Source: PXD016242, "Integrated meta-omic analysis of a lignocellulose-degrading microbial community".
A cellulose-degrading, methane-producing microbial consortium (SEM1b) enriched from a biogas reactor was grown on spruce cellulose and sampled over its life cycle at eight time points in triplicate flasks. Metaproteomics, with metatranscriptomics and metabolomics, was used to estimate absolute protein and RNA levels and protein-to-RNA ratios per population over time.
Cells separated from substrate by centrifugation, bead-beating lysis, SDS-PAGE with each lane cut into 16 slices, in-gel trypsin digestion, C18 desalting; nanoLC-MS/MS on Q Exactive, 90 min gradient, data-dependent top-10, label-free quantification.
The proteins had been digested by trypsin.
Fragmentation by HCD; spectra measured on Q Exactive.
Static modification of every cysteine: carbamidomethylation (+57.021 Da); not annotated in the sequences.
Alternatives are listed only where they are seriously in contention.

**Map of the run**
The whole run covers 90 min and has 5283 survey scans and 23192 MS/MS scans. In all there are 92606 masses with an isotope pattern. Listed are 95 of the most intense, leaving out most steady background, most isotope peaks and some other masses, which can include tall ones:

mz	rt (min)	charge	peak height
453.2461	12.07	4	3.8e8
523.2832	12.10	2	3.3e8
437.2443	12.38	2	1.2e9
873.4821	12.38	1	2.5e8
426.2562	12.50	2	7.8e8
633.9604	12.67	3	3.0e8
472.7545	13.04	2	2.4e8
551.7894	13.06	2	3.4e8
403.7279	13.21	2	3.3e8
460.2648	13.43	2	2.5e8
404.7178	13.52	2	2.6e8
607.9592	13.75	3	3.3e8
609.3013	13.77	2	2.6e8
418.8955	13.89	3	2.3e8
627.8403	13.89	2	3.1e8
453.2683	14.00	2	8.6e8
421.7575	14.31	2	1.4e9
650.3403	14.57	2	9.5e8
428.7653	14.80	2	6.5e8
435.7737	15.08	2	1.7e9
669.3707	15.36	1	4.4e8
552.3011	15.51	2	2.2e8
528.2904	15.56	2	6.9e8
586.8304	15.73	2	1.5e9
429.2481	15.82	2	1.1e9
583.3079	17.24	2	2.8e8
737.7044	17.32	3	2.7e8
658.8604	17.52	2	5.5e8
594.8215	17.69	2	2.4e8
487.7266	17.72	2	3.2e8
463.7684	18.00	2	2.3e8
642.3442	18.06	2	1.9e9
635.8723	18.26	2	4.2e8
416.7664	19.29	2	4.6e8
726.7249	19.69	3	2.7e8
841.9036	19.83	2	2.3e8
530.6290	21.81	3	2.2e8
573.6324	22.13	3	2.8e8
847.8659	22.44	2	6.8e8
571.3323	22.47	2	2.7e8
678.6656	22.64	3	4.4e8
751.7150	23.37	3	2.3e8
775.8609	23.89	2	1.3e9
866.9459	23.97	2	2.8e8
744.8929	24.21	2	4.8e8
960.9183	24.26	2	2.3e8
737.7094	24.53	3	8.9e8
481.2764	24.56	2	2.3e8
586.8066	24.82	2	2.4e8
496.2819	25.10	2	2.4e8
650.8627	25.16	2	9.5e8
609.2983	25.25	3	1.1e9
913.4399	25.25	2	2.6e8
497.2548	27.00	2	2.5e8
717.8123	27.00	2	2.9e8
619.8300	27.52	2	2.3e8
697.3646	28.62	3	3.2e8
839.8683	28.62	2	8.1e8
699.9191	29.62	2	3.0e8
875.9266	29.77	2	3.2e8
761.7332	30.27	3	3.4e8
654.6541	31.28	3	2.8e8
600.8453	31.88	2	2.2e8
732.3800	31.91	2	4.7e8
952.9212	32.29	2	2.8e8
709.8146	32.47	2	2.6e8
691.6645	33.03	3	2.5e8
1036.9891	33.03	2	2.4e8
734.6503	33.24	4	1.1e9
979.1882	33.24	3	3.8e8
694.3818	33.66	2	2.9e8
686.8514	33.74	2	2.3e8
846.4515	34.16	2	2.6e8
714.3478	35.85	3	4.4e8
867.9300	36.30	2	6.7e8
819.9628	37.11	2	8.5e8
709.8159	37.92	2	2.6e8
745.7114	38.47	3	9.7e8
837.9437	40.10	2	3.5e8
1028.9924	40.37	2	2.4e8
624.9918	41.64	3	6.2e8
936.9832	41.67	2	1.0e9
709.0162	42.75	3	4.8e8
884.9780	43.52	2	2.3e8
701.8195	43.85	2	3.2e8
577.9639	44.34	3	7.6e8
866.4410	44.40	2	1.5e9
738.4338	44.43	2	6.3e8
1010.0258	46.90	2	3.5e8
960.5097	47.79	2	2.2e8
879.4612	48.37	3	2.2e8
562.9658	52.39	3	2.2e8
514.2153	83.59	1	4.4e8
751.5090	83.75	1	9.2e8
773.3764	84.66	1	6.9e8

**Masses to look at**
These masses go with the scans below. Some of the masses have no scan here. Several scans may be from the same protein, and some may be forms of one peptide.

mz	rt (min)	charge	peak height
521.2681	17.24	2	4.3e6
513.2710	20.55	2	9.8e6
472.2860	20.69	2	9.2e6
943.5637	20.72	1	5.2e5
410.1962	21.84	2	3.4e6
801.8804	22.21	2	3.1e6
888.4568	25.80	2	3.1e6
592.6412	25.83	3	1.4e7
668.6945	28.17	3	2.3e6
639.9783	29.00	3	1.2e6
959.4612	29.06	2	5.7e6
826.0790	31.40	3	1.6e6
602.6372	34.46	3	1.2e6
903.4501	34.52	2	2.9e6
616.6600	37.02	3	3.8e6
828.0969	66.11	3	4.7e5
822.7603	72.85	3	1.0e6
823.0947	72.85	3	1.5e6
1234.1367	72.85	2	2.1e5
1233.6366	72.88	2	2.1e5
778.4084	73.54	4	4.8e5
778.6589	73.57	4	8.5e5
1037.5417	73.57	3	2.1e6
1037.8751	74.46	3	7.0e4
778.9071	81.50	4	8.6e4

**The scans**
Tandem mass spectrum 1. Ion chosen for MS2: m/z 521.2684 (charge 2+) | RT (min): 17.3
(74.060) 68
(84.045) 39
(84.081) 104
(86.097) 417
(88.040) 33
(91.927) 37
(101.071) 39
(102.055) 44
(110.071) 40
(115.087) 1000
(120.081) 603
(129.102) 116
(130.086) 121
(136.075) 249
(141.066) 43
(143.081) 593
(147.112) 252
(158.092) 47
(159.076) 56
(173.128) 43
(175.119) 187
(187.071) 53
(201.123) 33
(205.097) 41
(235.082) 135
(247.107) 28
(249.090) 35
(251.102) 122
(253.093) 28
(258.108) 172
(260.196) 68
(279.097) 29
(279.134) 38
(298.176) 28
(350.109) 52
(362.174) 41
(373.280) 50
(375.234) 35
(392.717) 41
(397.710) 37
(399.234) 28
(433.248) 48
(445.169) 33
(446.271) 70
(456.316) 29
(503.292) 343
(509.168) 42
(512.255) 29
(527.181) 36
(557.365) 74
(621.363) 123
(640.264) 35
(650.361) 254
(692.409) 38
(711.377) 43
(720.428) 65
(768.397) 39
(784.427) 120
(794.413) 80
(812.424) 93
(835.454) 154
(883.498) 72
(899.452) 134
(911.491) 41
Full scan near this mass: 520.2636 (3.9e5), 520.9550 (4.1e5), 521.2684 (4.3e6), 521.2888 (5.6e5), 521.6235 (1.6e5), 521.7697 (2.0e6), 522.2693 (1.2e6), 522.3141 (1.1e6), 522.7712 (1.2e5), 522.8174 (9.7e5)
Proposed sequence: AADYTM[+15.9949]LIK
Probability: 0.99
From: Glutamine synthetase, glutamate--ammonia ligase (glnA, B5Y9Y6, Coprothermobacter proteolyticus)
Ion assignments: {"a2+": 115.087, "b2+": 143.081, "Imm-L/I": 86.097, "y4-NH3+": 503.292, "y1+": 147.112, "Imm-Y": 136.075, "b3+": 258.108, "y7-CH4SO+": 835.454, "y7+": 899.452, "y5+": 621.363, "int(DY-CO)": 251.102, "y1-NH3+": 130.086, "y6+": 784.427, "y1-H2O+": 129.102, "Imm-K-NH3": 84.081, "y5-CH4SO+": 557.365, "Imm-T": 74.060, "y2+": 260.196, "y6-CH4SO+": 720.428, "int(AD-CO)": 159.076, "int(AD)": 187.071, "y3+": 373.280, "int(TM[+15.9949]L)": 362.174, "y6++": 392.717, "int(DYTM[+15.9949])": 527.181, "int(TM[+15.9949])": 249.090, "Imm-D": 88.040, "int(DY)": 279.097, "y4-CH4SO+": 456.316}
Another precursor seems to contribute: LERPSAGTVFGASLR (3+, m/z 520.95): y1+ 175.119, y3+ 375.234, b3+ 399.234, y4+ 446.271, y6+ 650.361, b7+ 711.377, b8+ 812.424, b9+ 911.491

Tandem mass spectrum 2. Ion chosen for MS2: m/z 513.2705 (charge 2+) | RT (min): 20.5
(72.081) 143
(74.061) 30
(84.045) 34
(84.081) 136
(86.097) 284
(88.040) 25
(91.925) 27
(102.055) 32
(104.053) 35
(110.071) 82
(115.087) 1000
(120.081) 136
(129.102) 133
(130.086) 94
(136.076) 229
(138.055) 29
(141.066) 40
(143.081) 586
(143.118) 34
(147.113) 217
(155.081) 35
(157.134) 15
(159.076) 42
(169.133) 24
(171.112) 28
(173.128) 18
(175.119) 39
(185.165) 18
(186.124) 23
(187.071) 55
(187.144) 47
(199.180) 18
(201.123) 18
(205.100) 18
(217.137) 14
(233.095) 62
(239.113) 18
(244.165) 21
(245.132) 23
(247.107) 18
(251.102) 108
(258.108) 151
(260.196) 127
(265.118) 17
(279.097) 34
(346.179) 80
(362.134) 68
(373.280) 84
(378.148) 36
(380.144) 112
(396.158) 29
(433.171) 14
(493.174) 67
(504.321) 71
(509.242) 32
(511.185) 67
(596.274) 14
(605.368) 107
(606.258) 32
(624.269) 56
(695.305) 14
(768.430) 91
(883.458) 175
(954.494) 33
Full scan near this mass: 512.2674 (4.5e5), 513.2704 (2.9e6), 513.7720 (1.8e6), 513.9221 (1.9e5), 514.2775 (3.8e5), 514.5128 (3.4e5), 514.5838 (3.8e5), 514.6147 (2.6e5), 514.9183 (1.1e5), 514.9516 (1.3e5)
Against scan 1, the neutral mass is about 16.00 Da lighter. The peaks in common include scan 1's b2+, b3+, y1+, y2+ and y3+. Shifted by that mass: scan 1's y5+ to 605.368, y6+ to 768.430, y7+ to 883.458.
Proposed sequence: AADYTMLIK
Probability: 0.99
From: Glutamine synthetase, glutamate--ammonia ligase (glnA, B5Y9Y6, Coprothermobacter proteolyticus)
Ion assignments: {"a2+": 115.087, "b2+": 143.081, "Imm-L/I": 86.097, "Imm-Y": 136.076, "y1+": 147.113, "y7+": 883.458, "b3+": 258.108, "Imm-K-NH3": 84.081, "y1-H2O+": 129.102, "y2+": 260.196, "int(DYT)": 380.144, "int(DY-CO)": 251.102, "y5+": 605.368, "y1-NH3+": 130.086, "y6+": 768.430, "y3+": 373.280, "int(TML)": 346.179, "y4+": 504.321, "int(DYT-H2O)": 362.134, "int(DYTM)": 511.185, "int(TM)": 233.095, "int(AD)": 187.071, "int(AD-CO)": 159.076, "int(YTM-H2O)": 378.148, "Imm-M": 104.053, "int(DY)": 279.097, "y8+": 954.494, "int(YTML)": 509.242, "Imm-T": 74.061, "int(YTM)": 396.158, "Imm-D": 88.040, "int(ML)": 245.132, "int(YT-H2O)": 247.107, "int(TM-CO)": 205.100, "int(YT)": 265.118, "int(ML-CO)": 217.137}

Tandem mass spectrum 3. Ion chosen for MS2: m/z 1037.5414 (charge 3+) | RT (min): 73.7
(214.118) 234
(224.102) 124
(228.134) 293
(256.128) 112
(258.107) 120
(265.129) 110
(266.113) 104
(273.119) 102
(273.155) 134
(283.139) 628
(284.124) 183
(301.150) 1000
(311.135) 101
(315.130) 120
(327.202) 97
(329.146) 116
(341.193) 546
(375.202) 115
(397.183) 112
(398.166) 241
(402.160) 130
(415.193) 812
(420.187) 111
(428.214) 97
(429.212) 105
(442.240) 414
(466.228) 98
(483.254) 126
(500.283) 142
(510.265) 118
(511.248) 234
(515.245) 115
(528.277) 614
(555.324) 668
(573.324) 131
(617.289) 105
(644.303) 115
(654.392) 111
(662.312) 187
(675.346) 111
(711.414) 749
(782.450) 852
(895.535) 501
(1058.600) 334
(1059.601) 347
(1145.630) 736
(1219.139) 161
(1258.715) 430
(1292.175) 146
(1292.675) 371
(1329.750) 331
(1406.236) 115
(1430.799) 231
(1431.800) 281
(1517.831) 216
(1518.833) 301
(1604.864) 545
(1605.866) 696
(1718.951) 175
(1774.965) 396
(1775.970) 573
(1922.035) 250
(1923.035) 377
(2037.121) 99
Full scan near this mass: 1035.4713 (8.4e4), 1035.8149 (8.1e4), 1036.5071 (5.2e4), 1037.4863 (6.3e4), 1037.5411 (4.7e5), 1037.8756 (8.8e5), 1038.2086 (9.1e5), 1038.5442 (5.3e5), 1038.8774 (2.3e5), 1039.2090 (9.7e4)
Proposed sequence: NSVNIFSGQELFGLSSTALSYIAGVLTHGK
Probability: 0.99
From: Glutamine synthetase, glutamate--ammonia ligase (glnA, B5Y9Y6, Coprothermobacter proteolyticus)
Ion assignments: {"b3+": 301.150, "y8+": 782.450, "b4+": 415.193, "y7+": 711.414, "y11+": 1145.630, "y16+ 13C": 1605.866, "y5+": 555.324, "b3-H2O+": 283.139, "b5+": 528.277, "y18+ 13C": 1775.970, "y3+": 341.193, "y16+": 1604.864, "y9+": 895.535, "y12+": 1258.715, "y4+": 442.240, "y18+": 1774.965, "y19+ 13C": 1923.035, "y25++ 13C": 1292.675, "y10+ 13C": 1059.601, "y10+": 1058.600, "y13+": 1329.750, "y15+ 13C": 1518.833, "int(NI)": 228.134, "y14+ 13C": 1431.800, "y19+": 1922.035, "b4-NH3+": 398.166, "b5-NH3+": 511.248, "int(VN)": 214.118, "y14+": 1430.799, "y15+": 1517.831, "b3-NH3+": 284.124, "y25++": 1292.175, "a5+": 500.283, "a3+": 273.155, "y11++": 573.324, "int(SGQE)": 402.160, "int(QE)": 258.107, "int(GQE)": 315.130, "b5-H2O+": 510.265, "int(NIF)": 375.202, "b4-H2O+": 397.183, "b6+": 675.346, "int(FSGQ)": 420.187, "y6+": 654.392, "int(SGQ)": 273.119, "int(GQEL)": 428.214, "int(VNI)": 327.202}

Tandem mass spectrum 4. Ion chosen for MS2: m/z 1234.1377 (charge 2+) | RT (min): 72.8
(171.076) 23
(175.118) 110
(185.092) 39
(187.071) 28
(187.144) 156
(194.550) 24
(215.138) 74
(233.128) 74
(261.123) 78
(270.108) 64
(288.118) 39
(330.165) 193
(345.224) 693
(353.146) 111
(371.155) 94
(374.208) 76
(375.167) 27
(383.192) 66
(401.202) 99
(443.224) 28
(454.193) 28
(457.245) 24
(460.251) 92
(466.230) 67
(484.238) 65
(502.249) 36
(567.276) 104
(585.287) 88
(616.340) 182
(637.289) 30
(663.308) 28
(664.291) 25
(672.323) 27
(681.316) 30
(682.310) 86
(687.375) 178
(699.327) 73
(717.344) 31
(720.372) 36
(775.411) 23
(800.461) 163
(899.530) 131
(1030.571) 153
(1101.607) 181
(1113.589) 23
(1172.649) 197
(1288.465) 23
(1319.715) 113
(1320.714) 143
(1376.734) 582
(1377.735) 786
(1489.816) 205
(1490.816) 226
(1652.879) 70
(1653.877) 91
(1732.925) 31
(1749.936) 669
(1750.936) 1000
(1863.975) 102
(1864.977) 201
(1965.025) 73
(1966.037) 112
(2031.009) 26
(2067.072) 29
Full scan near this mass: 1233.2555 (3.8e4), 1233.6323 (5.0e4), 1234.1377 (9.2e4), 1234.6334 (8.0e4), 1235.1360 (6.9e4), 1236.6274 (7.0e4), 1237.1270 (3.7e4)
Proposed sequence: TIDATTNPYLGFAAMVLAGVDGIR isolated at M+1
Probability: 0.99
From: Glutamine synthetase, glutamate--ammonia ligase (glnA, B5Y9Y6, Coprothermobacter proteolyticus)
Ion assignments: {"y17+ 13C": 1750.936, "y14+ 13C": 1377.735, "y3+": 345.224, "y17+": 1749.936, "y14+": 1376.734, "y15+ 13C": 1490.816, "y15+": 1489.816, "y18+ 13C": 1864.977, "y12+": 1172.649, "b3+": 330.165, "y6+": 616.340, "y11+": 1101.607, "y7+": 687.375, "y8+": 800.461, "a2+": 187.144, "y10+": 1030.571, "y13+ 13C": 1320.714, "y9+": 899.530, "y13+": 1319.715, "y19+ 13C": 1966.037, "y1+": 175.118, "y18+": 1863.975, "b4+": 401.202, "y4+": 460.251, "y16+ 13C": 1653.877, "b6-H2O+": 585.287, "int(PY)": 261.123, "int(PYL)": 374.208, "int(PY-CO)": 233.128, "b2+": 215.138, "b7-H2O+": 699.327, "y19+": 1965.025, "y16+": 1652.879, "b4-H2O+": 383.192, "b5-H2O+": 484.238, "int(DAT-H2O)": 270.108, "int(DAT)": 288.118, "b5+": 502.249, "b7+": 717.344, "int(DA)": 187.071, "y4-NH3+": 443.224, "int(NPY)": 375.167}

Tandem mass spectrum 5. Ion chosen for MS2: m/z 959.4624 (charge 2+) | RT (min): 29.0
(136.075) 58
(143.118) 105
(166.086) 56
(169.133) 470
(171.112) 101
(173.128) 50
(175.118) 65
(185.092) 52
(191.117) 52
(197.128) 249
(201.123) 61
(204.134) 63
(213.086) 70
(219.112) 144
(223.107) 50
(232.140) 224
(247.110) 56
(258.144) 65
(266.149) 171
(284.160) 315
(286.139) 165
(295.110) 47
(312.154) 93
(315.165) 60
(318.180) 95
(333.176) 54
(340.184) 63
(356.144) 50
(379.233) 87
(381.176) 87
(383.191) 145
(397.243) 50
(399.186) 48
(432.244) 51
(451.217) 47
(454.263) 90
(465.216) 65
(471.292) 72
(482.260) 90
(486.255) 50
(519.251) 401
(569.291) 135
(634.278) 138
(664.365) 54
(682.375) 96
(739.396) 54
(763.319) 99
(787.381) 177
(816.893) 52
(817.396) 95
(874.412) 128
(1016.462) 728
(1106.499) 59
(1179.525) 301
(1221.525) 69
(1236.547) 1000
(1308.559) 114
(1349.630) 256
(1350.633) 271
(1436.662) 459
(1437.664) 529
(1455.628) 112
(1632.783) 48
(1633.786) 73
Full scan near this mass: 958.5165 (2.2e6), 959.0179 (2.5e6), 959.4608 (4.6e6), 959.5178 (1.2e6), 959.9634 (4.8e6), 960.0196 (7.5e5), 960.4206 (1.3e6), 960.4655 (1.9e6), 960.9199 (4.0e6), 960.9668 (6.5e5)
Proposed sequence: GLDPVSLGYGPVEDSAEGR
Probability: 0.99
From: Glutamine synthetase, glutamate--ammonia ligase (glnA, B5Y9Y6, Coprothermobacter proteolyticus)
Ion assignments: {"y12+": 1236.547, "y10+": 1016.462, "y14+ 13C": 1437.664, "int(PV-CO)": 169.133, "y14+": 1436.662, "y5+": 519.251, "int(PVS)": 284.160, "y11+": 1179.525, "y13+ 13C": 1350.633, "y13+": 1349.630, "int(PV)": 197.128, "y2+": 232.140, "int(PVS-H2O)": 266.149, "b3+": 286.139, "b4+": 383.191, "y6+": 634.278, "b6+": 569.291, "y17++": 874.412, "a2+": 143.118, "b2+": 171.112, "y7+": 763.319, "b7+": 682.375, "y16++ 13C": 817.396, "int(DPV)": 312.154, "b5+": 482.260, "a5+": 454.263, "y16+ 13C": 1633.786, "int(DP)": 213.086, "a3+": 258.144, "y1+": 175.118, "int(SL)": 201.123, "Imm-Y": 136.075, "b7-H2O+": 664.365, "b8+": 739.396, "y16++": 816.893, "int(DP-CO)": 185.092, "int(PVSL)": 397.243, "int(SL-CO)": 173.128, "y16+": 1632.783, "int(DPVS)": 399.186}

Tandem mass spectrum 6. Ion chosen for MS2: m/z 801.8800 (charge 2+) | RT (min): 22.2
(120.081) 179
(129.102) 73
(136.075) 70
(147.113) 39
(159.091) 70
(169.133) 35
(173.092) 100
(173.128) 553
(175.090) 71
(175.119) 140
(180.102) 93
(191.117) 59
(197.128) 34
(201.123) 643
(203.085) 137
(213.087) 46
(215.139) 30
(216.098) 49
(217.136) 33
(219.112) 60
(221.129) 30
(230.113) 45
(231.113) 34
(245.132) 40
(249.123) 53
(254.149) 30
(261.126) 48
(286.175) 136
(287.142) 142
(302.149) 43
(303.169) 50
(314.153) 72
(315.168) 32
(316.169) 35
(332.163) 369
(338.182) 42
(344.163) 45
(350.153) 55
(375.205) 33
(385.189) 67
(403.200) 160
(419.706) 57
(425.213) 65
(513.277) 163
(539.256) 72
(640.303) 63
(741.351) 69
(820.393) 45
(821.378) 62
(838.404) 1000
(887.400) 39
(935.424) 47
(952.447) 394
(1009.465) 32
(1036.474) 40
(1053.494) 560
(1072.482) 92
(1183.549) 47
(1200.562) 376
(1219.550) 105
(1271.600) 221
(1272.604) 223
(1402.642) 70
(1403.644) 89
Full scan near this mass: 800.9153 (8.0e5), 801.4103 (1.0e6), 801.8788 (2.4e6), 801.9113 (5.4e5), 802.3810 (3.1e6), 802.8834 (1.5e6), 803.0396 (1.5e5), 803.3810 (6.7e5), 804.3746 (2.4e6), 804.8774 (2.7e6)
Proposed sequence: SLMAFTNPTTNSYR
Probability: 0.99
From: Glutamine synthetase, glutamate--ammonia ligase (glnA, B5Y9Y6, Coprothermobacter proteolyticus)
Ion assignments: {"y7+": 838.404, "b2+": 201.123, "y9+": 1053.494, "a2+": 173.128, "y8+": 952.447, "y10+": 1200.562, "b3+": 332.163, "y11+ 13C": 1272.604, "y11+": 1271.600, "Imm-F": 120.081, "b4+": 403.200, "y1+": 175.119, "int(MA)": 203.085, "y12+ 13C": 1403.644, "y4+": 539.256, "b3-H2O+": 314.153, "int(MA-CO)": 175.090, "y12+": 1402.642, "Imm-Y": 136.075, "y6+": 741.351, "b4-H2O+": 385.189, "y3+": 425.213, "y5+": 640.303, "y7-NH3+": 821.378, "int(AF)": 219.112, "int(AF-CO)": 191.117, "y7++": 419.706, "int(MAF)": 350.153, "int(FT)": 249.123, "int(TN)": 216.098, "y8-NH3+": 935.424, "y7-H2O+": 820.393, "y2+": 338.182, "int(LM)": 245.132, "y9-NH3+": 1036.474, "int(LMA)": 316.169, "int(FT-H2O)": 231.113, "int(LM-CO)": 217.136, "a4+": 375.205, "int(FT-CO)": 221.129}

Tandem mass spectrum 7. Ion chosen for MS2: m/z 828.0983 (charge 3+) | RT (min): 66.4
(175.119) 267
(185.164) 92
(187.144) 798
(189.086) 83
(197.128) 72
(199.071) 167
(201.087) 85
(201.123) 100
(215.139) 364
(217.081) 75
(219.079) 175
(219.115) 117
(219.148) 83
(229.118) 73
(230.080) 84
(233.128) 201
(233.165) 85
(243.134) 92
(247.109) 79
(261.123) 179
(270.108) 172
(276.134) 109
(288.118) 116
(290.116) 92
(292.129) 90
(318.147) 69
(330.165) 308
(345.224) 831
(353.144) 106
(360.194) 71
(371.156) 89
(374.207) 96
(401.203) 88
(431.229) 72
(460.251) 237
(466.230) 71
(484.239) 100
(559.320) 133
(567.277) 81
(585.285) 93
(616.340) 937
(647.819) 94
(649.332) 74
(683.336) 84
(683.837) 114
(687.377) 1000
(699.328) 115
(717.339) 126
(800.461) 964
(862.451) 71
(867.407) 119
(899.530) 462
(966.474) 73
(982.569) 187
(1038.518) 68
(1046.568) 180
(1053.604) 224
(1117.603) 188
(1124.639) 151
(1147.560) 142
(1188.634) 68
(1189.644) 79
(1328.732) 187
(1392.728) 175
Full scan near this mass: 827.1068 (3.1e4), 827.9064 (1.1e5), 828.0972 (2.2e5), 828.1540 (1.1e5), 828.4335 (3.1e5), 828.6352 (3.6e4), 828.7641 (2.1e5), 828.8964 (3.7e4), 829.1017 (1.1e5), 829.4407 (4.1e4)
Proposed sequence: TIDATTNPYLGFAAM[+15.9949]VLAGVDGIR
Probability: 0.90
From: Glutamine synthetase, glutamate--ammonia ligase (glnA, B5Y9Y6, Coprothermobacter proteolyticus)
Ion assignments: {"y7+": 687.377, "y8+": 800.461, "y6+": 616.340, "y3+": 345.224, "a2+": 187.144, "y9+": 899.530, "b2+": 215.139, "b3+": 330.165, "y1+": 175.119, "y4+": 460.251, "y11-CH4SO+": 1053.604, "int(PY-CO)": 233.128, "y11+": 1117.603, "y14-CH4SO+": 1328.732, "y10-CH4SO+": 982.569, "y10+": 1046.568, "int(PY)": 261.123, "int(AM[+15.9949])": 219.079, "y14+": 1392.728, "int(DAT-H2O)": 270.108, "y12-CH4SO+": 1124.639, "b11+": 1147.560, "y5+": 559.320, "b7+": 717.339, "int(M[+15.9949]V-CO)": 219.115, "int(DAT)": 288.118, "b7-H2O+": 699.328, "int(GFA)": 276.134, "int(ID-CO)": 201.123, "b5-H2O+": 484.239, "int(PYL)": 374.207, "b6-H2O+": 585.285, "int(AAM[+15.9949])": 290.116, "b4+": 401.203, "y12+ 13C": 1189.644, "int(M[+15.9949]V)": 247.109, "int(PYLGFA)": 649.332, "int(ID)": 229.118, "b2-H2O+": 197.128, "int(PYLG)": 431.229, "int(M[+15.9949]VL)": 360.194, "int(AM[+15.9949]V)": 318.147, "y12+": 1188.634}

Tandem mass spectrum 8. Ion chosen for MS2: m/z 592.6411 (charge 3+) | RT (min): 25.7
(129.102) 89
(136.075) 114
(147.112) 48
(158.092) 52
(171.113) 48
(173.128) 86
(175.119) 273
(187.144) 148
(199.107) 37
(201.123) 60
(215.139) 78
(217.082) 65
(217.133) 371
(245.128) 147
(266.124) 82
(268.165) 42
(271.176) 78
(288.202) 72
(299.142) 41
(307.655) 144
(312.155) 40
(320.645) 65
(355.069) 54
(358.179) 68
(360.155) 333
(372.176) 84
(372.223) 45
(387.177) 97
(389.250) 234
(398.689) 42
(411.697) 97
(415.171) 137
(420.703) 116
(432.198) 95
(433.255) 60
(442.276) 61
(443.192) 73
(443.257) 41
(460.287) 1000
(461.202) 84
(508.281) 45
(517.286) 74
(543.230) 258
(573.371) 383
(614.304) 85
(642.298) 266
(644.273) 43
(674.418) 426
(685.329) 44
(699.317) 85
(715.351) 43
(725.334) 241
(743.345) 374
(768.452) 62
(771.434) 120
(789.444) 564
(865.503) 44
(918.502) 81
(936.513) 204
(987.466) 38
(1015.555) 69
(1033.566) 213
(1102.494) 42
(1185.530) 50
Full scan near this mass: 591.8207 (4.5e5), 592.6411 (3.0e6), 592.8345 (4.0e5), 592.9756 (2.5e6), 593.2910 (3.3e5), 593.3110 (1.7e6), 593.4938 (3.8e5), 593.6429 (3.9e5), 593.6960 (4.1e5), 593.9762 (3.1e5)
Proposed sequence: GGYHQVTPFDTLATLR
Probability: 0.99
From: Glutamine synthetase, glutamate--ammonia ligase (glnA, B5Y9Y6, Coprothermobacter proteolyticus)
Ion assignments: {"y4+": 460.287, "y7+": 789.444, "y6+": 674.418, "y5+": 573.371, "b7+": 743.345, "int(PF-CO)": 217.133, "int(PFD)": 360.155, "y1+": 175.119, "b6+": 642.298, "b5+": 543.230, "b7-H2O+": 725.334, "y3+": 389.250, "y9+": 1033.566, "y8+": 936.513, "int(TL-CO)": 187.144, "int(PF)": 245.128, "b4+": 415.171, "y7-H2O+": 771.434, "b8++": 420.703, "Imm-Y": 136.075, "b8-H2O++": 411.697, "a4+": 387.177, "int(VT-CO)": 173.128, "a6+": 614.304, "int(TPFD)": 461.202, "b7++": 372.176, "int(HQ)": 266.124, "y8-H2O+": 918.502, "y2-NH3+": 271.176, "int(TL)": 215.139, "y9++": 517.286, "y2+": 288.202, "y9-H2O+": 1015.555, "int(DT)": 217.082, "y4-H2O+": 442.276, "int(VT)": 201.123, "y1-NH3+": 158.092, "b11-H2O+": 1185.530, "int(TP-CO)": 171.113, "y3-NH3+": 372.223, "y9-H2O++": 508.281, "b13-H2O++": 685.329, "a7+": 715.351, "b10+": 1102.494, "y4-NH3+": 443.257, "b9+": 987.466, "int(TP)": 199.107}

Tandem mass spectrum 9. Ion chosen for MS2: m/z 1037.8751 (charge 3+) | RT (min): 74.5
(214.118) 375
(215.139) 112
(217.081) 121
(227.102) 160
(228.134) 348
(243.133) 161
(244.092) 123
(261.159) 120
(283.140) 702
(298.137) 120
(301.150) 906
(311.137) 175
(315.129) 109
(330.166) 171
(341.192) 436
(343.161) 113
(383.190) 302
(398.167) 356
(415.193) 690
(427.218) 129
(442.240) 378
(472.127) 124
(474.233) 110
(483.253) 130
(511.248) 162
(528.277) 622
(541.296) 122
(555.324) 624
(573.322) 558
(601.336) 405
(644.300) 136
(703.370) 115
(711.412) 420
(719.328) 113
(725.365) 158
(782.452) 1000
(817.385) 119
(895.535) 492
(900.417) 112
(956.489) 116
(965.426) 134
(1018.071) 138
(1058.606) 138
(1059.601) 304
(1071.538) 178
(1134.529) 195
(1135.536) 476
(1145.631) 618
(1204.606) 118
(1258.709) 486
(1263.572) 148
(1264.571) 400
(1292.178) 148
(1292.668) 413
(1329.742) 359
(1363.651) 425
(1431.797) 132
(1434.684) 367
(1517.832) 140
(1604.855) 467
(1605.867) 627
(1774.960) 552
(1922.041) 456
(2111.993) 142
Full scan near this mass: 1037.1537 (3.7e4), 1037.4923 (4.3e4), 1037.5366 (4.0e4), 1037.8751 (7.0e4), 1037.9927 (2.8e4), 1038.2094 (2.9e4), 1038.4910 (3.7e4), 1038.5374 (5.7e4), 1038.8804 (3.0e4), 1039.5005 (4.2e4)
Proposed sequence: NSVNIFSGQELFGLSSTALSYIAGVLTHGK isolated at M+1
Probability: 0.90
Alternative assignments: NSVNIFSGQ[+0.9840]ELFGLSSTALSYIAGVLTHGK, probability 0.05
The extra dalton could be deamidation or an isotope peak.
From: Glutamine synthetase, glutamate--ammonia ligase (glnA, B5Y9Y6, Coprothermobacter proteolyticus)
Ion assignments (first sequence): {"y8+": 782.452, "b3+": 301.150, "b3-H2O+": 283.140, "b4+": 415.193, "y16+ 13C": 1605.867, "y5+": 555.324, "b5+": 528.277, "y11+": 1145.631, "y11++": 573.322, "y18+": 1774.960, "y9+": 895.535, "y12+": 1258.709, "y16+": 1604.855, "y19+": 1922.041, "y3+": 341.192, "y7+": 711.412, "y25++ 13C": 1292.668, "y4+": 442.240, "int(VN)": 214.118, "y13+": 1329.742, "b4-NH3+": 398.167, "int(NI)": 228.134, "y10+ 13C": 1059.601, "b5-NH3+": 511.248, "int(EL)": 243.133, "y25++": 1292.178, "y15+": 1517.832, "y10+": 1058.606, "y20++": 1018.071, "int(IF)": 261.159, "int(LT)": 215.139, "int(GQE)": 315.129}

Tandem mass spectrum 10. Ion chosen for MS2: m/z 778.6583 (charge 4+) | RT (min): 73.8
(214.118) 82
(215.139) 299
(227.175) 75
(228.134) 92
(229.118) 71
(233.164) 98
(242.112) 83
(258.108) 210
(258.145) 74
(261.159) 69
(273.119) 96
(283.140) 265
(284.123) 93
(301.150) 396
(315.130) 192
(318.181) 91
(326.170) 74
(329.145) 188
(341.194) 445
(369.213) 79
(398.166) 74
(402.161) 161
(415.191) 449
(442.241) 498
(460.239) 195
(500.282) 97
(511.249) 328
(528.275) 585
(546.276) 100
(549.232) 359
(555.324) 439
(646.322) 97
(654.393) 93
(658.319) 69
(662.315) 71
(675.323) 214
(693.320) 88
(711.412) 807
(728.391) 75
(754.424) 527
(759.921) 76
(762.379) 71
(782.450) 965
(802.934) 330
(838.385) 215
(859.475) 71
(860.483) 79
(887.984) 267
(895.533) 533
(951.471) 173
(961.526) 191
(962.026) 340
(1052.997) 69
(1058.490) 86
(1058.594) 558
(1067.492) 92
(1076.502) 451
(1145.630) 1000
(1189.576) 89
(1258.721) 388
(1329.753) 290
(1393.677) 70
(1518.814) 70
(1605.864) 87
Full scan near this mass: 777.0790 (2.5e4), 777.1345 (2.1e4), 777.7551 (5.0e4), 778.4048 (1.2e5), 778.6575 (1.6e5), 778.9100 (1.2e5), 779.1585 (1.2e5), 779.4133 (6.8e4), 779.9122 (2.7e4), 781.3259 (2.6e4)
Proposed sequence: NSVNIFSGQELFGLSSTALSYIAGVLTHGK isolated at M+1
Probability: 0.99
From: Glutamine synthetase, glutamate--ammonia ligase (glnA, B5Y9Y6, Coprothermobacter proteolyticus)
Ion assignments: {"y11+": 1145.630, "y8+": 782.450, "y7+": 711.412, "b5+": 528.275, "y10+": 1058.594, "y9+": 895.533, "y4+": 442.241, "b10+": 1076.502, "b4+": 415.191, "y3+": 341.194, "y5+": 555.324, "b3+": 301.150, "y12+": 1258.721, "y19++ 13C": 962.026, "y16++": 802.934, "b5-NH3+": 511.249, "int(LT)": 215.139, "y13+": 1329.753, "y18++": 887.984, "b3-H2O+": 283.140, "int(QE)": 258.108, "int(GQE)": 315.130, "y19++": 961.526, "int(SGQE)": 402.161, "int(IF-CO)": 233.164, "a5+": 500.282, "int(SGQ)": 273.119, "y6+": 654.393, "b3-NH3+": 284.123, "int(NI)": 228.134, "int(LFG)": 318.181, "b11+": 1189.576, "b10-H2O+": 1058.490, "int(VN)": 214.118, "int(GLS)": 258.145, "b4-NH3+": 398.166, "b7+": 762.379, "y17++": 859.475, "b13+": 1393.677, "b6-NH3+": 658.319, "int(IF)": 261.159}

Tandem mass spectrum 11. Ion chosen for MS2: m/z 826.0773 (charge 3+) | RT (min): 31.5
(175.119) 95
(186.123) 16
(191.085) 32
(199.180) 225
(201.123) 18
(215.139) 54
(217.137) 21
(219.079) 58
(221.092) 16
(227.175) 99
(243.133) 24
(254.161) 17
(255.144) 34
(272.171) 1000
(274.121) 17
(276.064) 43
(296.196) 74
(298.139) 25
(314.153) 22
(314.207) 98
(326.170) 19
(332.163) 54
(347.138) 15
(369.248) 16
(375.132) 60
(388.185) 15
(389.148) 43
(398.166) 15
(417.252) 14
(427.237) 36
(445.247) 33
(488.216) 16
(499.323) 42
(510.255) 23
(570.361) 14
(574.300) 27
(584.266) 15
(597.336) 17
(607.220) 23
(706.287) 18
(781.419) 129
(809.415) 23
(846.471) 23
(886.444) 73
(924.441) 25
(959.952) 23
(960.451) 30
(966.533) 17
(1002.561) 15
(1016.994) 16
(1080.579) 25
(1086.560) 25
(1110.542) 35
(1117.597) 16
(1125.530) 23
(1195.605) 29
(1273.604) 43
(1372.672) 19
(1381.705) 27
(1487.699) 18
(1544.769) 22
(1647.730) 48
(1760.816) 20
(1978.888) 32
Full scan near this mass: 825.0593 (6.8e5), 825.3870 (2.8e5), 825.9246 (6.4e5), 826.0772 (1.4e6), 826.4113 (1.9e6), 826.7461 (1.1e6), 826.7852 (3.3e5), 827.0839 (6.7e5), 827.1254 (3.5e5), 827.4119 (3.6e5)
Proposed sequence: LISMICDVYSVDNGKPSPLDPR
Probability: 0.99
From: Glutamine synthetase, glutamate--ammonia ligase (glnA, B5Y9Y6, Coprothermobacter proteolyticus)
Ion assignments: {"y2+": 272.171, "a2+": 199.180, "y7+": 781.419, "b2+": 227.175, "b3+": 314.207, "y1+": 175.119, "b3-H2O+": 296.196, "int(CDV)": 375.132, "int(SM)": 219.079, "int(ISM)": 332.163, "int(ICD)": 389.148, "int(CD)": 276.064, "b4-H2O+": 427.237, "y2-NH3+": 255.144, "b4+": 445.247, "int(SM-CO)": 191.085, "y17++ 13C": 960.451, "y11+": 1195.605, "y13+": 1381.705, "y10+": 1080.579, "y20++": 1125.530, "int(PSPLD)": 510.255, "y17++": 959.952, "int(ISM-H2O)": 314.153, "y14+": 1544.769, "int(PLD)": 326.170, "int(IS)": 201.123, "int(IC)": 274.121, "y9+": 966.533, "y2-H2O+": 254.161, "y5+": 597.336, "int(GK)": 186.123, "int(ICDV)": 488.216, "a4+": 417.252}
Another precursor seems to contribute: EIYGADGVEFAPAALK (2+, m/z 825.92): b2+ 243.133, y5+ 499.323, y6+ 570.361, y8+ 846.471, y10+ 1002.561

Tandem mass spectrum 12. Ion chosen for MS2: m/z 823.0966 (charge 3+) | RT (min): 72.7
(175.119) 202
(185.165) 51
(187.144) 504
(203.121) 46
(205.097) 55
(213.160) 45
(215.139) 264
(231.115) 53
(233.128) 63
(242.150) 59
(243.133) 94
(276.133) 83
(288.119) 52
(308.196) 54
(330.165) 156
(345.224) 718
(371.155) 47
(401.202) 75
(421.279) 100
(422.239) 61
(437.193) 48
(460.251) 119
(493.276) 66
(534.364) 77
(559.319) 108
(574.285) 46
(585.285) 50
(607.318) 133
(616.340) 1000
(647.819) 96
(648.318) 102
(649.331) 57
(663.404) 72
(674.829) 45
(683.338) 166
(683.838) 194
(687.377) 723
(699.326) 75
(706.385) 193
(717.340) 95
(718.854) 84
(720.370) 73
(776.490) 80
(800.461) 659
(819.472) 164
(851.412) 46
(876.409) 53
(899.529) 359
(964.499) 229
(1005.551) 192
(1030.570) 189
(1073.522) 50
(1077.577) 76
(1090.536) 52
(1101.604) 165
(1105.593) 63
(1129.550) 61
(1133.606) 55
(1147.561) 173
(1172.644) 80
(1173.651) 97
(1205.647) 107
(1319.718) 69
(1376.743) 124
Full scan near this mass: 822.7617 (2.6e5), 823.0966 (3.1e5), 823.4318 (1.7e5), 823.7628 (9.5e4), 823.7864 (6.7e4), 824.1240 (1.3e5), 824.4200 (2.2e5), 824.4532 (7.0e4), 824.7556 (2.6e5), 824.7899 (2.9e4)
Proposed sequence: TIDATTNPYLGFAAMVLAGVDGIR isolated at M+1
Probability: 0.99
From: Glutamine synthetase, glutamate--ammonia ligase (glnA, B5Y9Y6, Coprothermobacter proteolyticus)
Ion assignments: {"y6+": 616.340, "y7+": 687.377, "y3+": 345.224, "y8+": 800.461, "a2+": 187.144, "y9+": 899.529, "b2+": 215.139, "y1+": 175.119, "y10+": 1030.570, "b11+": 1147.561, "y11+": 1101.604, "b3+": 330.165, "y14+": 1376.743, "y4+": 460.251, "y5+": 559.319, "y12+ 13C": 1173.651, "b7+": 717.340, "int(GFA)": 276.133, "y12+": 1172.644, "b7-H2O+": 699.326, "b4+": 401.202, "y13+": 1319.718, "b11-H2O+": 1129.550, "int(LAG)": 242.150, "int(PYLGFA)": 649.331, "int(GF)": 205.097, "int(MV)": 231.115, "int(DAT)": 288.119, "b10+": 1090.536, "int(VL-CO)": 185.165, "b6-H2O+": 585.285, "b10-NH3+": 1073.522, "int(MV-CO)": 203.121, "int(VL)": 213.160}

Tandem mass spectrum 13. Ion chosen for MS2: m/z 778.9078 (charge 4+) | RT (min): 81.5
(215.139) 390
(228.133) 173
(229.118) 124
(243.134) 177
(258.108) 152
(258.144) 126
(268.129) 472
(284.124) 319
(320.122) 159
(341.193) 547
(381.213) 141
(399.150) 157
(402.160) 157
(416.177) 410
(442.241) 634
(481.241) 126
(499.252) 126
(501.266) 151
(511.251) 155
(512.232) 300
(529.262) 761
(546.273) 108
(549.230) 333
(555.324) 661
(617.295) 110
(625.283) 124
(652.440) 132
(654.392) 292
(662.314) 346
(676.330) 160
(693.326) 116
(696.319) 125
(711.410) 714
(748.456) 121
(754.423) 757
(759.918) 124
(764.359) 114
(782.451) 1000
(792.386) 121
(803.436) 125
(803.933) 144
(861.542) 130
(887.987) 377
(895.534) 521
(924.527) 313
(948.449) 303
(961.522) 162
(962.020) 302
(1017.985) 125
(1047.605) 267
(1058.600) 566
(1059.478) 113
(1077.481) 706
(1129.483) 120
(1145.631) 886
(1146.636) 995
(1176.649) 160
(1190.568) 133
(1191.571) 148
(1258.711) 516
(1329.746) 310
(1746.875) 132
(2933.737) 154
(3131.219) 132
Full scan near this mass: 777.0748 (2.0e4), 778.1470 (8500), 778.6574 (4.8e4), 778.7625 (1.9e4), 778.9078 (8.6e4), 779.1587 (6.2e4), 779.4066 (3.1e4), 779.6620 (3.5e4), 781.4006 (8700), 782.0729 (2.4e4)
Proposed sequence: N[+0.9840]SVNIFSGQELFGLSSTALSYIAGVLTHGK isolated at M+1
Probability: 0.85
Alternative assignments: NSVN[+0.9840]IFSGQELFGLSSTALSYIAGVLTHGK isolated at M+1, probability 0.05
From: Glutamine synthetase, glutamate--ammonia ligase (glnA, B5Y9Y6, Coprothermobacter proteolyticus)
Ion assignments (first sequence): {"y8+": 782.451, "y11+ 13C": 1146.636, "y11+": 1145.631, "b5+": 529.262, "y7+": 711.410, "b10+": 1077.481, "y5+": 555.324, "y4+": 442.241, "y10+": 1058.600, "y3+": 341.193, "y9+": 895.534, "y12+": 1258.711, "b4+": 416.177, "int(LT)": 215.139, "y18++": 887.987, "b3-H2O+": 284.124, "y13+": 1329.746, "b9+": 948.449, "y19++ 13C": 962.020, "b5-NH3+": 512.232, "y6+": 654.392, "int(EL)": 243.134, "int(NI)": 228.133, "y19++": 961.522, "b6+": 676.330, "b4-NH3+": 399.150, "int(SGQE)": 402.160, "b5-H2O+": 511.251, "int(QE)": 258.108, "a5+": 501.266, "b11+ 13C": 1191.571, "b11+": 1190.568, "int(GLS)": 258.144, "b10-H2O+": 1059.478}

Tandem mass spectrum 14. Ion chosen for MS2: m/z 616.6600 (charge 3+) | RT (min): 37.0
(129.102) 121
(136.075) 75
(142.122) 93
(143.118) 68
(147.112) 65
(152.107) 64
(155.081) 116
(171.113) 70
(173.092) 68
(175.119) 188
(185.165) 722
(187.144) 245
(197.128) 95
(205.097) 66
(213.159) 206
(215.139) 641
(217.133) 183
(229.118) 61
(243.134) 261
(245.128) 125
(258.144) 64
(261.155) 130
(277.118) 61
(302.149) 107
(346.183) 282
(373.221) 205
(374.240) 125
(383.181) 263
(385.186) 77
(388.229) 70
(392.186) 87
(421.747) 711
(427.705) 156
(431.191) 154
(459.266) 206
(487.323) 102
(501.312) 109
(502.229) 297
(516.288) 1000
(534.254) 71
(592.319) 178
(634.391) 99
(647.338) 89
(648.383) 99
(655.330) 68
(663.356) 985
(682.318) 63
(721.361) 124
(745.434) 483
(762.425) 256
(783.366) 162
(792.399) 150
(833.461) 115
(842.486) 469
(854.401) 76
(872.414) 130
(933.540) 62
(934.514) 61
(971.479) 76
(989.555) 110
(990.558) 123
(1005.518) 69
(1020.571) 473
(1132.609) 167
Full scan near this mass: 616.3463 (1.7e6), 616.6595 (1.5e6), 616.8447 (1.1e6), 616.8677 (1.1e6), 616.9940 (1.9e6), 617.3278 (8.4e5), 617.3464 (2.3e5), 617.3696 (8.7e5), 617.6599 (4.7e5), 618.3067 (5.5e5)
Proposed sequence: LTPGFEAPTTAVFGLGNR
Probability: 0.99
From: Glutamine synthetase, glutamate--ammonia ligase (glnA, B5Y9Y6, Coprothermobacter proteolyticus)
Ion assignments: {"y6+": 663.356, "b2+": 215.139, "int(PGFEA)": 502.229, "y3+": 346.183, "y7+": 762.425, "a2+": 187.144, "y4+": 459.266, "y1+": 175.119, "y11+": 1132.609, "int(PGFE)": 431.191, "y8+": 833.461, "int(PGF)": 302.149, "b2-H2O+": 197.128, "y9+": 934.514}

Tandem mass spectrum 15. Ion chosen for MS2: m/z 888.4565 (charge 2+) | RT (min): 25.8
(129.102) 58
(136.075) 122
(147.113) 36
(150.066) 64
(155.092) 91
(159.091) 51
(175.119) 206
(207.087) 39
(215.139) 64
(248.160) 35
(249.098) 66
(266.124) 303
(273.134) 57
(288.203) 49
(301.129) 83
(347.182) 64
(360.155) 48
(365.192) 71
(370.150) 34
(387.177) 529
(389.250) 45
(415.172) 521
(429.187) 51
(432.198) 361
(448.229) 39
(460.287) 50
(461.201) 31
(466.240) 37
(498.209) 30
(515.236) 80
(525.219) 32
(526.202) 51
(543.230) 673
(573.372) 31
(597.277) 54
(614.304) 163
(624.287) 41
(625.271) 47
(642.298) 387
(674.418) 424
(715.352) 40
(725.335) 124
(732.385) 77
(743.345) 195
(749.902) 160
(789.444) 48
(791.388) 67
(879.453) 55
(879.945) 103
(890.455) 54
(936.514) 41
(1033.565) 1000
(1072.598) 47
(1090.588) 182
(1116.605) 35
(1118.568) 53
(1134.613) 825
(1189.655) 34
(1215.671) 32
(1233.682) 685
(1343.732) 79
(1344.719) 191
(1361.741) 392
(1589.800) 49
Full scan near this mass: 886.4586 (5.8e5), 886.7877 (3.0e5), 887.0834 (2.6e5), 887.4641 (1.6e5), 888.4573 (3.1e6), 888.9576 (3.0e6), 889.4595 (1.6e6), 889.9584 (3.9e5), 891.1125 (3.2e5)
Same neutral mass as scan 8, at another charge and at about the same time. The peaks in common include scan 8's y2+, y3+, y4+, y5+, y6+, y7+, y8+ and y9+.
Proposed sequence: GGYHQVTPFDTLATLR
Probability: 0.99
From: Glutamine synthetase, glutamate--ammonia ligase (glnA, B5Y9Y6, Coprothermobacter proteolyticus)
Ion assignments: {"y9+": 1033.565, "y10+": 1134.613, "y11+": 1233.682, "b5+": 543.230, "a4+": 387.177, "b4+": 415.172, "y6+": 674.418, "y12+": 1361.741, "b6+": 642.298, "int(HQ)": 266.124, "y1+": 175.119, "b7+": 743.345, "y12-NH3+": 1344.719, "a6+": 614.304, "y13++": 749.902, "b7-H2O+": 725.335, "Imm-Y": 136.075, "precursor-NH3++": 879.945, "int(YH)": 301.129, "a5+": 515.236, "y12-H2O+": 1343.732, "int(HQV)": 365.192, "int(TL)": 215.139, "int(YH-CO)": 273.134, "precursor-H2O++": 879.453, "int(YHQ)": 429.187, "b5-NH3+": 526.202, "y4+": 460.287, "y2+": 288.203, "int(PFD)": 360.155, "y7+": 789.444, "b6-NH3+": 625.271, "y3+": 389.250, "b6-H2O+": 624.287, "y8+": 936.514, "a7+": 715.352, "int(HQVT)": 466.240, "y10-H2O+": 1116.605, "b5-H2O+": 525.219, "y11-H2O+": 1215.671, "int(TPFD)": 461.201, "y5+": 573.372}

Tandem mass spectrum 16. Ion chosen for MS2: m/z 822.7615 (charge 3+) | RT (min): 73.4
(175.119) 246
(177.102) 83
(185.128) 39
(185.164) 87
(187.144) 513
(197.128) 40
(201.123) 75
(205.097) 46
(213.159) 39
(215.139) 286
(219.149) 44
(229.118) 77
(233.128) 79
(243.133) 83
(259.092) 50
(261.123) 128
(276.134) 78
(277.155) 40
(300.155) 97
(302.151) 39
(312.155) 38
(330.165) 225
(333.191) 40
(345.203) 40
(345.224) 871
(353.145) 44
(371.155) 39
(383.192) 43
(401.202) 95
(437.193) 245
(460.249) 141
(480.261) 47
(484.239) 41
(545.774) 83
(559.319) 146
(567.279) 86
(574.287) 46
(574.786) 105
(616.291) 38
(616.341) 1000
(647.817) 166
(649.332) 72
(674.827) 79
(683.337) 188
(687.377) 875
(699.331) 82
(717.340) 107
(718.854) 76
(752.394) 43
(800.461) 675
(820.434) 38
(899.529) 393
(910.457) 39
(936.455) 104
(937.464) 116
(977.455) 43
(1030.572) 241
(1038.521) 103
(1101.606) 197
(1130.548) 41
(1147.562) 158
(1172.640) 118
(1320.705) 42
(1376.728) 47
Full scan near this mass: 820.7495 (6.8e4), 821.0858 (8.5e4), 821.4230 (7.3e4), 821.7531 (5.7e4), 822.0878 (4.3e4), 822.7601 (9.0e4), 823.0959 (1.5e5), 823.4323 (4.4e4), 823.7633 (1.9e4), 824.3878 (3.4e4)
Relative to scan 7, this peptide measures about 16.01 Da lighter. Shared peaks include scan 7's y1+, y3+, y4+, y5+, y6+, y7+, y8+ and y9+. Moved by the same mass: scan 7's y10+ to 1030.572, y11+ to 1101.606, y12+ to 1172.640, y14+ to 1376.728.
Proposed sequence: TIDATTNPYLGFAAMVLAGVDGIR
Probability: 0.99
From: Glutamine synthetase, glutamate--ammonia ligase (glnA, B5Y9Y6, Coprothermobacter proteolyticus)
Ion assignments: {"y6+": 616.341, "y7+": 687.377, "y3+": 345.224, "y8+": 800.461, "a2+": 187.144, "y9+": 899.529, "b2+": 215.139, "y1+": 175.119, "y10+": 1030.572, "b3+": 330.165, "y11+": 1101.606, "b11+": 1147.562, "y5+": 559.319, "y4+": 460.249, "int(PY)": 261.123, "y12+": 1172.640, "b7+": 717.340, "int(IDA)": 300.155, "b4+": 401.202, "int(VL-CO)": 185.164, "int(GF-CO)": 177.102, "b7-H2O+": 699.331, "int(PY-CO)": 233.128, "int(GFA)": 276.134, "int(ID)": 229.118, "int(ID-CO)": 201.123, "int(PYLGFA)": 649.332, "y14+": 1376.728, "int(GF)": 205.097, "b9+": 977.455, "b4-H2O+": 383.192, "b5-H2O+": 484.239, "b2-H2O+": 197.128, "int(YL)": 277.155, "int(VL)": 213.159, "int(LA)": 185.128, "int(AMV)": 302.151, "b3-H2O+": 312.155}

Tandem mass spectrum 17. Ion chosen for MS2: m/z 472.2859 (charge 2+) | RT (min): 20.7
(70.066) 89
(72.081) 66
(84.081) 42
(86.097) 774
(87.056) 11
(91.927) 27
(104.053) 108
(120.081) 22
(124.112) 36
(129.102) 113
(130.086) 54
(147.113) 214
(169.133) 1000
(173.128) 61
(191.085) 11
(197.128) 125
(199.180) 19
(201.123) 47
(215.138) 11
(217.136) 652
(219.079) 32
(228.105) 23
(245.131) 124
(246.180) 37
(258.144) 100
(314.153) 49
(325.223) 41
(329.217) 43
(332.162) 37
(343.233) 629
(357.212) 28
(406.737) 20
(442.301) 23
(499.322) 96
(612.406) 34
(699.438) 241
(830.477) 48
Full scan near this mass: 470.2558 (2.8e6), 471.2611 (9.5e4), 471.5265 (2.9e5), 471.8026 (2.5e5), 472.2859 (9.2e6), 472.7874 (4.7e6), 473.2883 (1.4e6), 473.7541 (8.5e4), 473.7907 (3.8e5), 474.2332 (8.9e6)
Proposed sequence: LMSLGVPVK
Probability: 0.99
From: Glutamine synthetase, glutamate--ammonia ligase (glnA, B5Y9Y6, Coprothermobacter proteolyticus)
Ion assignments: {"int(VP-CO)": 169.133, "Imm-L/I": 86.097, "a2+": 217.136, "y3+": 343.233, "y7+": 699.438, "y1+": 147.113, "int(VP)": 197.128, "b2+": 245.131, "y1-H2O+": 129.102, "Imm-M": 104.053, "int(SLG)": 258.144, "y5+": 499.322, "Imm-P": 70.066, "Imm-V": 72.081, "int(SL-CO)": 173.128, "y1-NH3+": 130.086, "b3-H2O+": 314.153, "y8+": 830.477, "int(SL)": 201.123, "Imm-K-NH3": 84.081, "y3-H2O+": 325.223, "y2+": 246.180, "b3+": 332.162, "y6+": 612.406, "int(MS)": 219.079, "int(SLGV)": 357.212, "y4+": 442.301, "y8-H2O++": 406.737, "int(MS-CO)": 191.085}

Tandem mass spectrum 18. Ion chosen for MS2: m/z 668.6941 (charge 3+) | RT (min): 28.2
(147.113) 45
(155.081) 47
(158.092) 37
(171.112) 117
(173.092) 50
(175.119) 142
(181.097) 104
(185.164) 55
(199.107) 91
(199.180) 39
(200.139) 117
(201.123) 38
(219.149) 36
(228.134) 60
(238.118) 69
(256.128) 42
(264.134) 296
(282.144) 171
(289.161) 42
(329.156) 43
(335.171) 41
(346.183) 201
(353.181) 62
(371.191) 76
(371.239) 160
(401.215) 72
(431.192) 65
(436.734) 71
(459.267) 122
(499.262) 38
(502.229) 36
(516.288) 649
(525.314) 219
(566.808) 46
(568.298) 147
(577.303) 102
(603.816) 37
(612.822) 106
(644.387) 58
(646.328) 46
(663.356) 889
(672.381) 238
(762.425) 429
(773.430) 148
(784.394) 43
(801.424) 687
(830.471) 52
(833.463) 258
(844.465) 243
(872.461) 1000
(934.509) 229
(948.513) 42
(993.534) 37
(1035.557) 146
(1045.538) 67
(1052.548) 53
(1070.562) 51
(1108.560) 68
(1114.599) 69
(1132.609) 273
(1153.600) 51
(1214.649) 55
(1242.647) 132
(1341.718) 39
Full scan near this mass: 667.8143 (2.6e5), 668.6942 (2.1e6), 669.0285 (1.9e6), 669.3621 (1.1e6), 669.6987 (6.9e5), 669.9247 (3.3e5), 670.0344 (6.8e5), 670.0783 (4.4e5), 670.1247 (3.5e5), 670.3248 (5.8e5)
Compared with scan 14, this peptide measures about 156.10 Da heavier. The peaks in common include scan 14's y1+, y3+, y4+, y6+, y7+, y8+, y9+ and y11+. Moved by the same mass: that scan's b2+ to 371.239 (b3+ here).
Proposed sequence: RLTPGFEAPTTAVFGLGNR
Probability: 0.99
From: Glutamine synthetase, glutamate--ammonia ligase (glnA, B5Y9Y6, Coprothermobacter proteolyticus)
Ion assignments: {"b8+": 872.461, "y6+": 663.356, "b7+": 801.424, "y5+": 516.288, "y7+": 762.425, "y11+": 1132.609, "y8+": 833.463, "a8+": 844.465, "b6+": 672.381, "y9+": 934.509, "b5+": 525.314, "y3+": 346.183, "b3+": 371.239, "a7+": 773.430, "y10+": 1035.557, "y1+": 175.119, "b12+": 1242.647, "y4+": 459.267, "int(AV)": 171.112, "b12-H2O++": 612.822, "int(TP-H2O)": 181.097, "b11-H2O++": 577.303, "int(TP)": 199.107, "int(APTT)": 371.191, "b7++": 401.215, "b8++": 436.734, "y11-H2O+": 1114.599, "int(TPG-H2O)": 238.118, "int(PGFE)": 431.192, "int(GLG)": 228.134, "a6+": 644.387, "a12+": 1214.649, "b10-H2O+": 1052.548, "b11-H2O+": 1153.600, "b10+": 1070.562, "int(TA)": 173.092, "int(PG)": 155.081, "y11++": 566.808, "y6-NH3+": 646.328, "y3-NH3+": 329.156, "b7-NH3+": 784.394, "int(TPG)": 256.128, "y2+": 289.161, "b13+": 1341.718, "y5-NH3+": 499.262, "y1-NH3+": 158.092, "int(PGFEA)": 502.229}

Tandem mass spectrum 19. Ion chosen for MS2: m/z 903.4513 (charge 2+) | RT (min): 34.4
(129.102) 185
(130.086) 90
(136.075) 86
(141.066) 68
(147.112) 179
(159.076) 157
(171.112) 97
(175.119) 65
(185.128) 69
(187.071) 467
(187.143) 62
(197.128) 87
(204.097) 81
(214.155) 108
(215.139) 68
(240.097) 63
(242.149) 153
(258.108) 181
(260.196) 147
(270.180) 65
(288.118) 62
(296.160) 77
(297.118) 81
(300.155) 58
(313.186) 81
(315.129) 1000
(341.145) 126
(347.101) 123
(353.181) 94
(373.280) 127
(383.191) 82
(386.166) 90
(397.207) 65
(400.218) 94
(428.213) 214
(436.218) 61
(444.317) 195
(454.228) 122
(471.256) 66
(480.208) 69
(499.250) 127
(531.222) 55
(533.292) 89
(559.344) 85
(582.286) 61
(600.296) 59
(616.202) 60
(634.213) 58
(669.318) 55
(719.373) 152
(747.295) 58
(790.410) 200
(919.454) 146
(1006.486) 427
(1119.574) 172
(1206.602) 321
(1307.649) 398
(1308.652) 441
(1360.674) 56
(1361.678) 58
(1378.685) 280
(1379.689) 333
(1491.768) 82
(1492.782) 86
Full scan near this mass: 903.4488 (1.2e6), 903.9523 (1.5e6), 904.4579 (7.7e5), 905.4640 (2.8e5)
Proposed sequence: GEQLATSLSEACDALLK
Probability: 0.99
From: Glutamine synthetase, glutamate--ammonia ligase (glnA, B5Y9Y6, Coprothermobacter proteolyticus)
Ion assignments: {"b3+": 315.129, "b2+": 187.071, "y12+ 13C": 1308.652, "y9+": 1006.486, "y12+": 1307.649, "y13+ 13C": 1379.689, "y11+": 1206.602, "y13+": 1378.685, "b4+": 428.213, "y7+": 790.410, "y4+": 444.317, "y1-H2O+": 129.102, "int(EQ)": 258.108, "y1+": 147.112, "y10+": 1119.574, "a2+": 159.076, "int(QL)": 242.149, "y6+": 719.373, "y2+": 260.196, "y8+": 919.454, "y3+": 373.280, "b5+": 499.250, "int(ACD)": 347.101, "int(QL-CO)": 214.155, "a4+": 400.218, "y1-NH3+": 130.086, "y14+ 13C": 1492.782, "y5+": 559.344, "y14+": 1491.768, "int(QLA)": 313.186, "b3-H2O+": 297.118, "int(LA)": 185.128, "a5+": 471.256, "int(EQ-H2O)": 240.097, "int(SEA)": 288.118, "b6-H2O+": 582.286, "b6+": 600.296, "y13-H2O+ 13C": 1361.678, "int(DAL)": 300.155, "y13-H2O+": 1360.674, "b7-H2O+": 669.318}

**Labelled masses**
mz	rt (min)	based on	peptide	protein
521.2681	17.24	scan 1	AADYTM[+15.9949]LIK	glnA
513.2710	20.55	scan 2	AADYTMLIK	glnA
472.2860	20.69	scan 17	LMSLGVPVK	glnA
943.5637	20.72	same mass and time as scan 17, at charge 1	LMSLGVPVK	glnA
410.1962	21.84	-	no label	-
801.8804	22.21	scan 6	SLMAFTNPTTNSYR	glnA
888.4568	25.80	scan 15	GGYHQVTPFDTLATLR	glnA
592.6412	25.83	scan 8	GGYHQVTPFDTLATLR	glnA
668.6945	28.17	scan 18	RLTPGFEAPTTAVFGLGNR	glnA
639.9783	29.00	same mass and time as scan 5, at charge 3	GLDPVSLGYGPVEDSAEGR	glnA
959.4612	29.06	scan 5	GLDPVSLGYGPVEDSAEGR	glnA
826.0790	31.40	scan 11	LISMICDVYSVDNGKPSPLDPR	glnA
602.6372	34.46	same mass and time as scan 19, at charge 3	GEQLATSLSEACDALLK	glnA
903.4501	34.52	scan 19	GEQLATSLSEACDALLK	glnA
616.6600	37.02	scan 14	LTPGFEAPTTAVFGLGNR	glnA
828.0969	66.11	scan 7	TIDATTNPYLGFAAM[+15.9949]VLAGVDGIR	glnA
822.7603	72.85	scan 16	TIDATTNPYLGFAAMVLAGVDGIR	glnA
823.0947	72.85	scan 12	TIDATTNPYLGFAAMVLAGVDGIR isolated at M+1	glnA
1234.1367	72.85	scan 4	TIDATTNPYLGFAAMVLAGVDGIR isolated at M+1	glnA
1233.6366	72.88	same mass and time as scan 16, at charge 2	TIDATTNPYLGFAAMVLAGVDGIR	glnA
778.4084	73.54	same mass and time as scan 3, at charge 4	NSVNIFSGQELFGLSSTALSYIAGVLTHGK	glnA
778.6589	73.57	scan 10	NSVNIFSGQELFGLSSTALSYIAGVLTHGK isolated at M+1	glnA
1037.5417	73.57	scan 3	NSVNIFSGQELFGLSSTALSYIAGVLTHGK	glnA
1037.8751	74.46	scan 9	NSVNIFSGQELFGLSSTALSYIAGVLTHGK isolated at M+1	glnA
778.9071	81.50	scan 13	N[+0.9840]SVNIFSGQELFGLSSTALSYIAGVLTHGK isolated at M+1	glnA

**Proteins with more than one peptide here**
- Scans 1, 2, 3, 4, 5, 6, 7, 8, 9, 10, 11, 12, 13, 14, 15, 16, 17, 18 and 19: 11 peptides of Glutamine synthetase, glutamate--ammonia ligase (glnA, B5Y9Y6, Coprothermobacter proteolyticus). These scans cover residues 84-105, 170-185, 192-200, 223-231, 269-331, 353-376 and 378-413 of its 456 residues.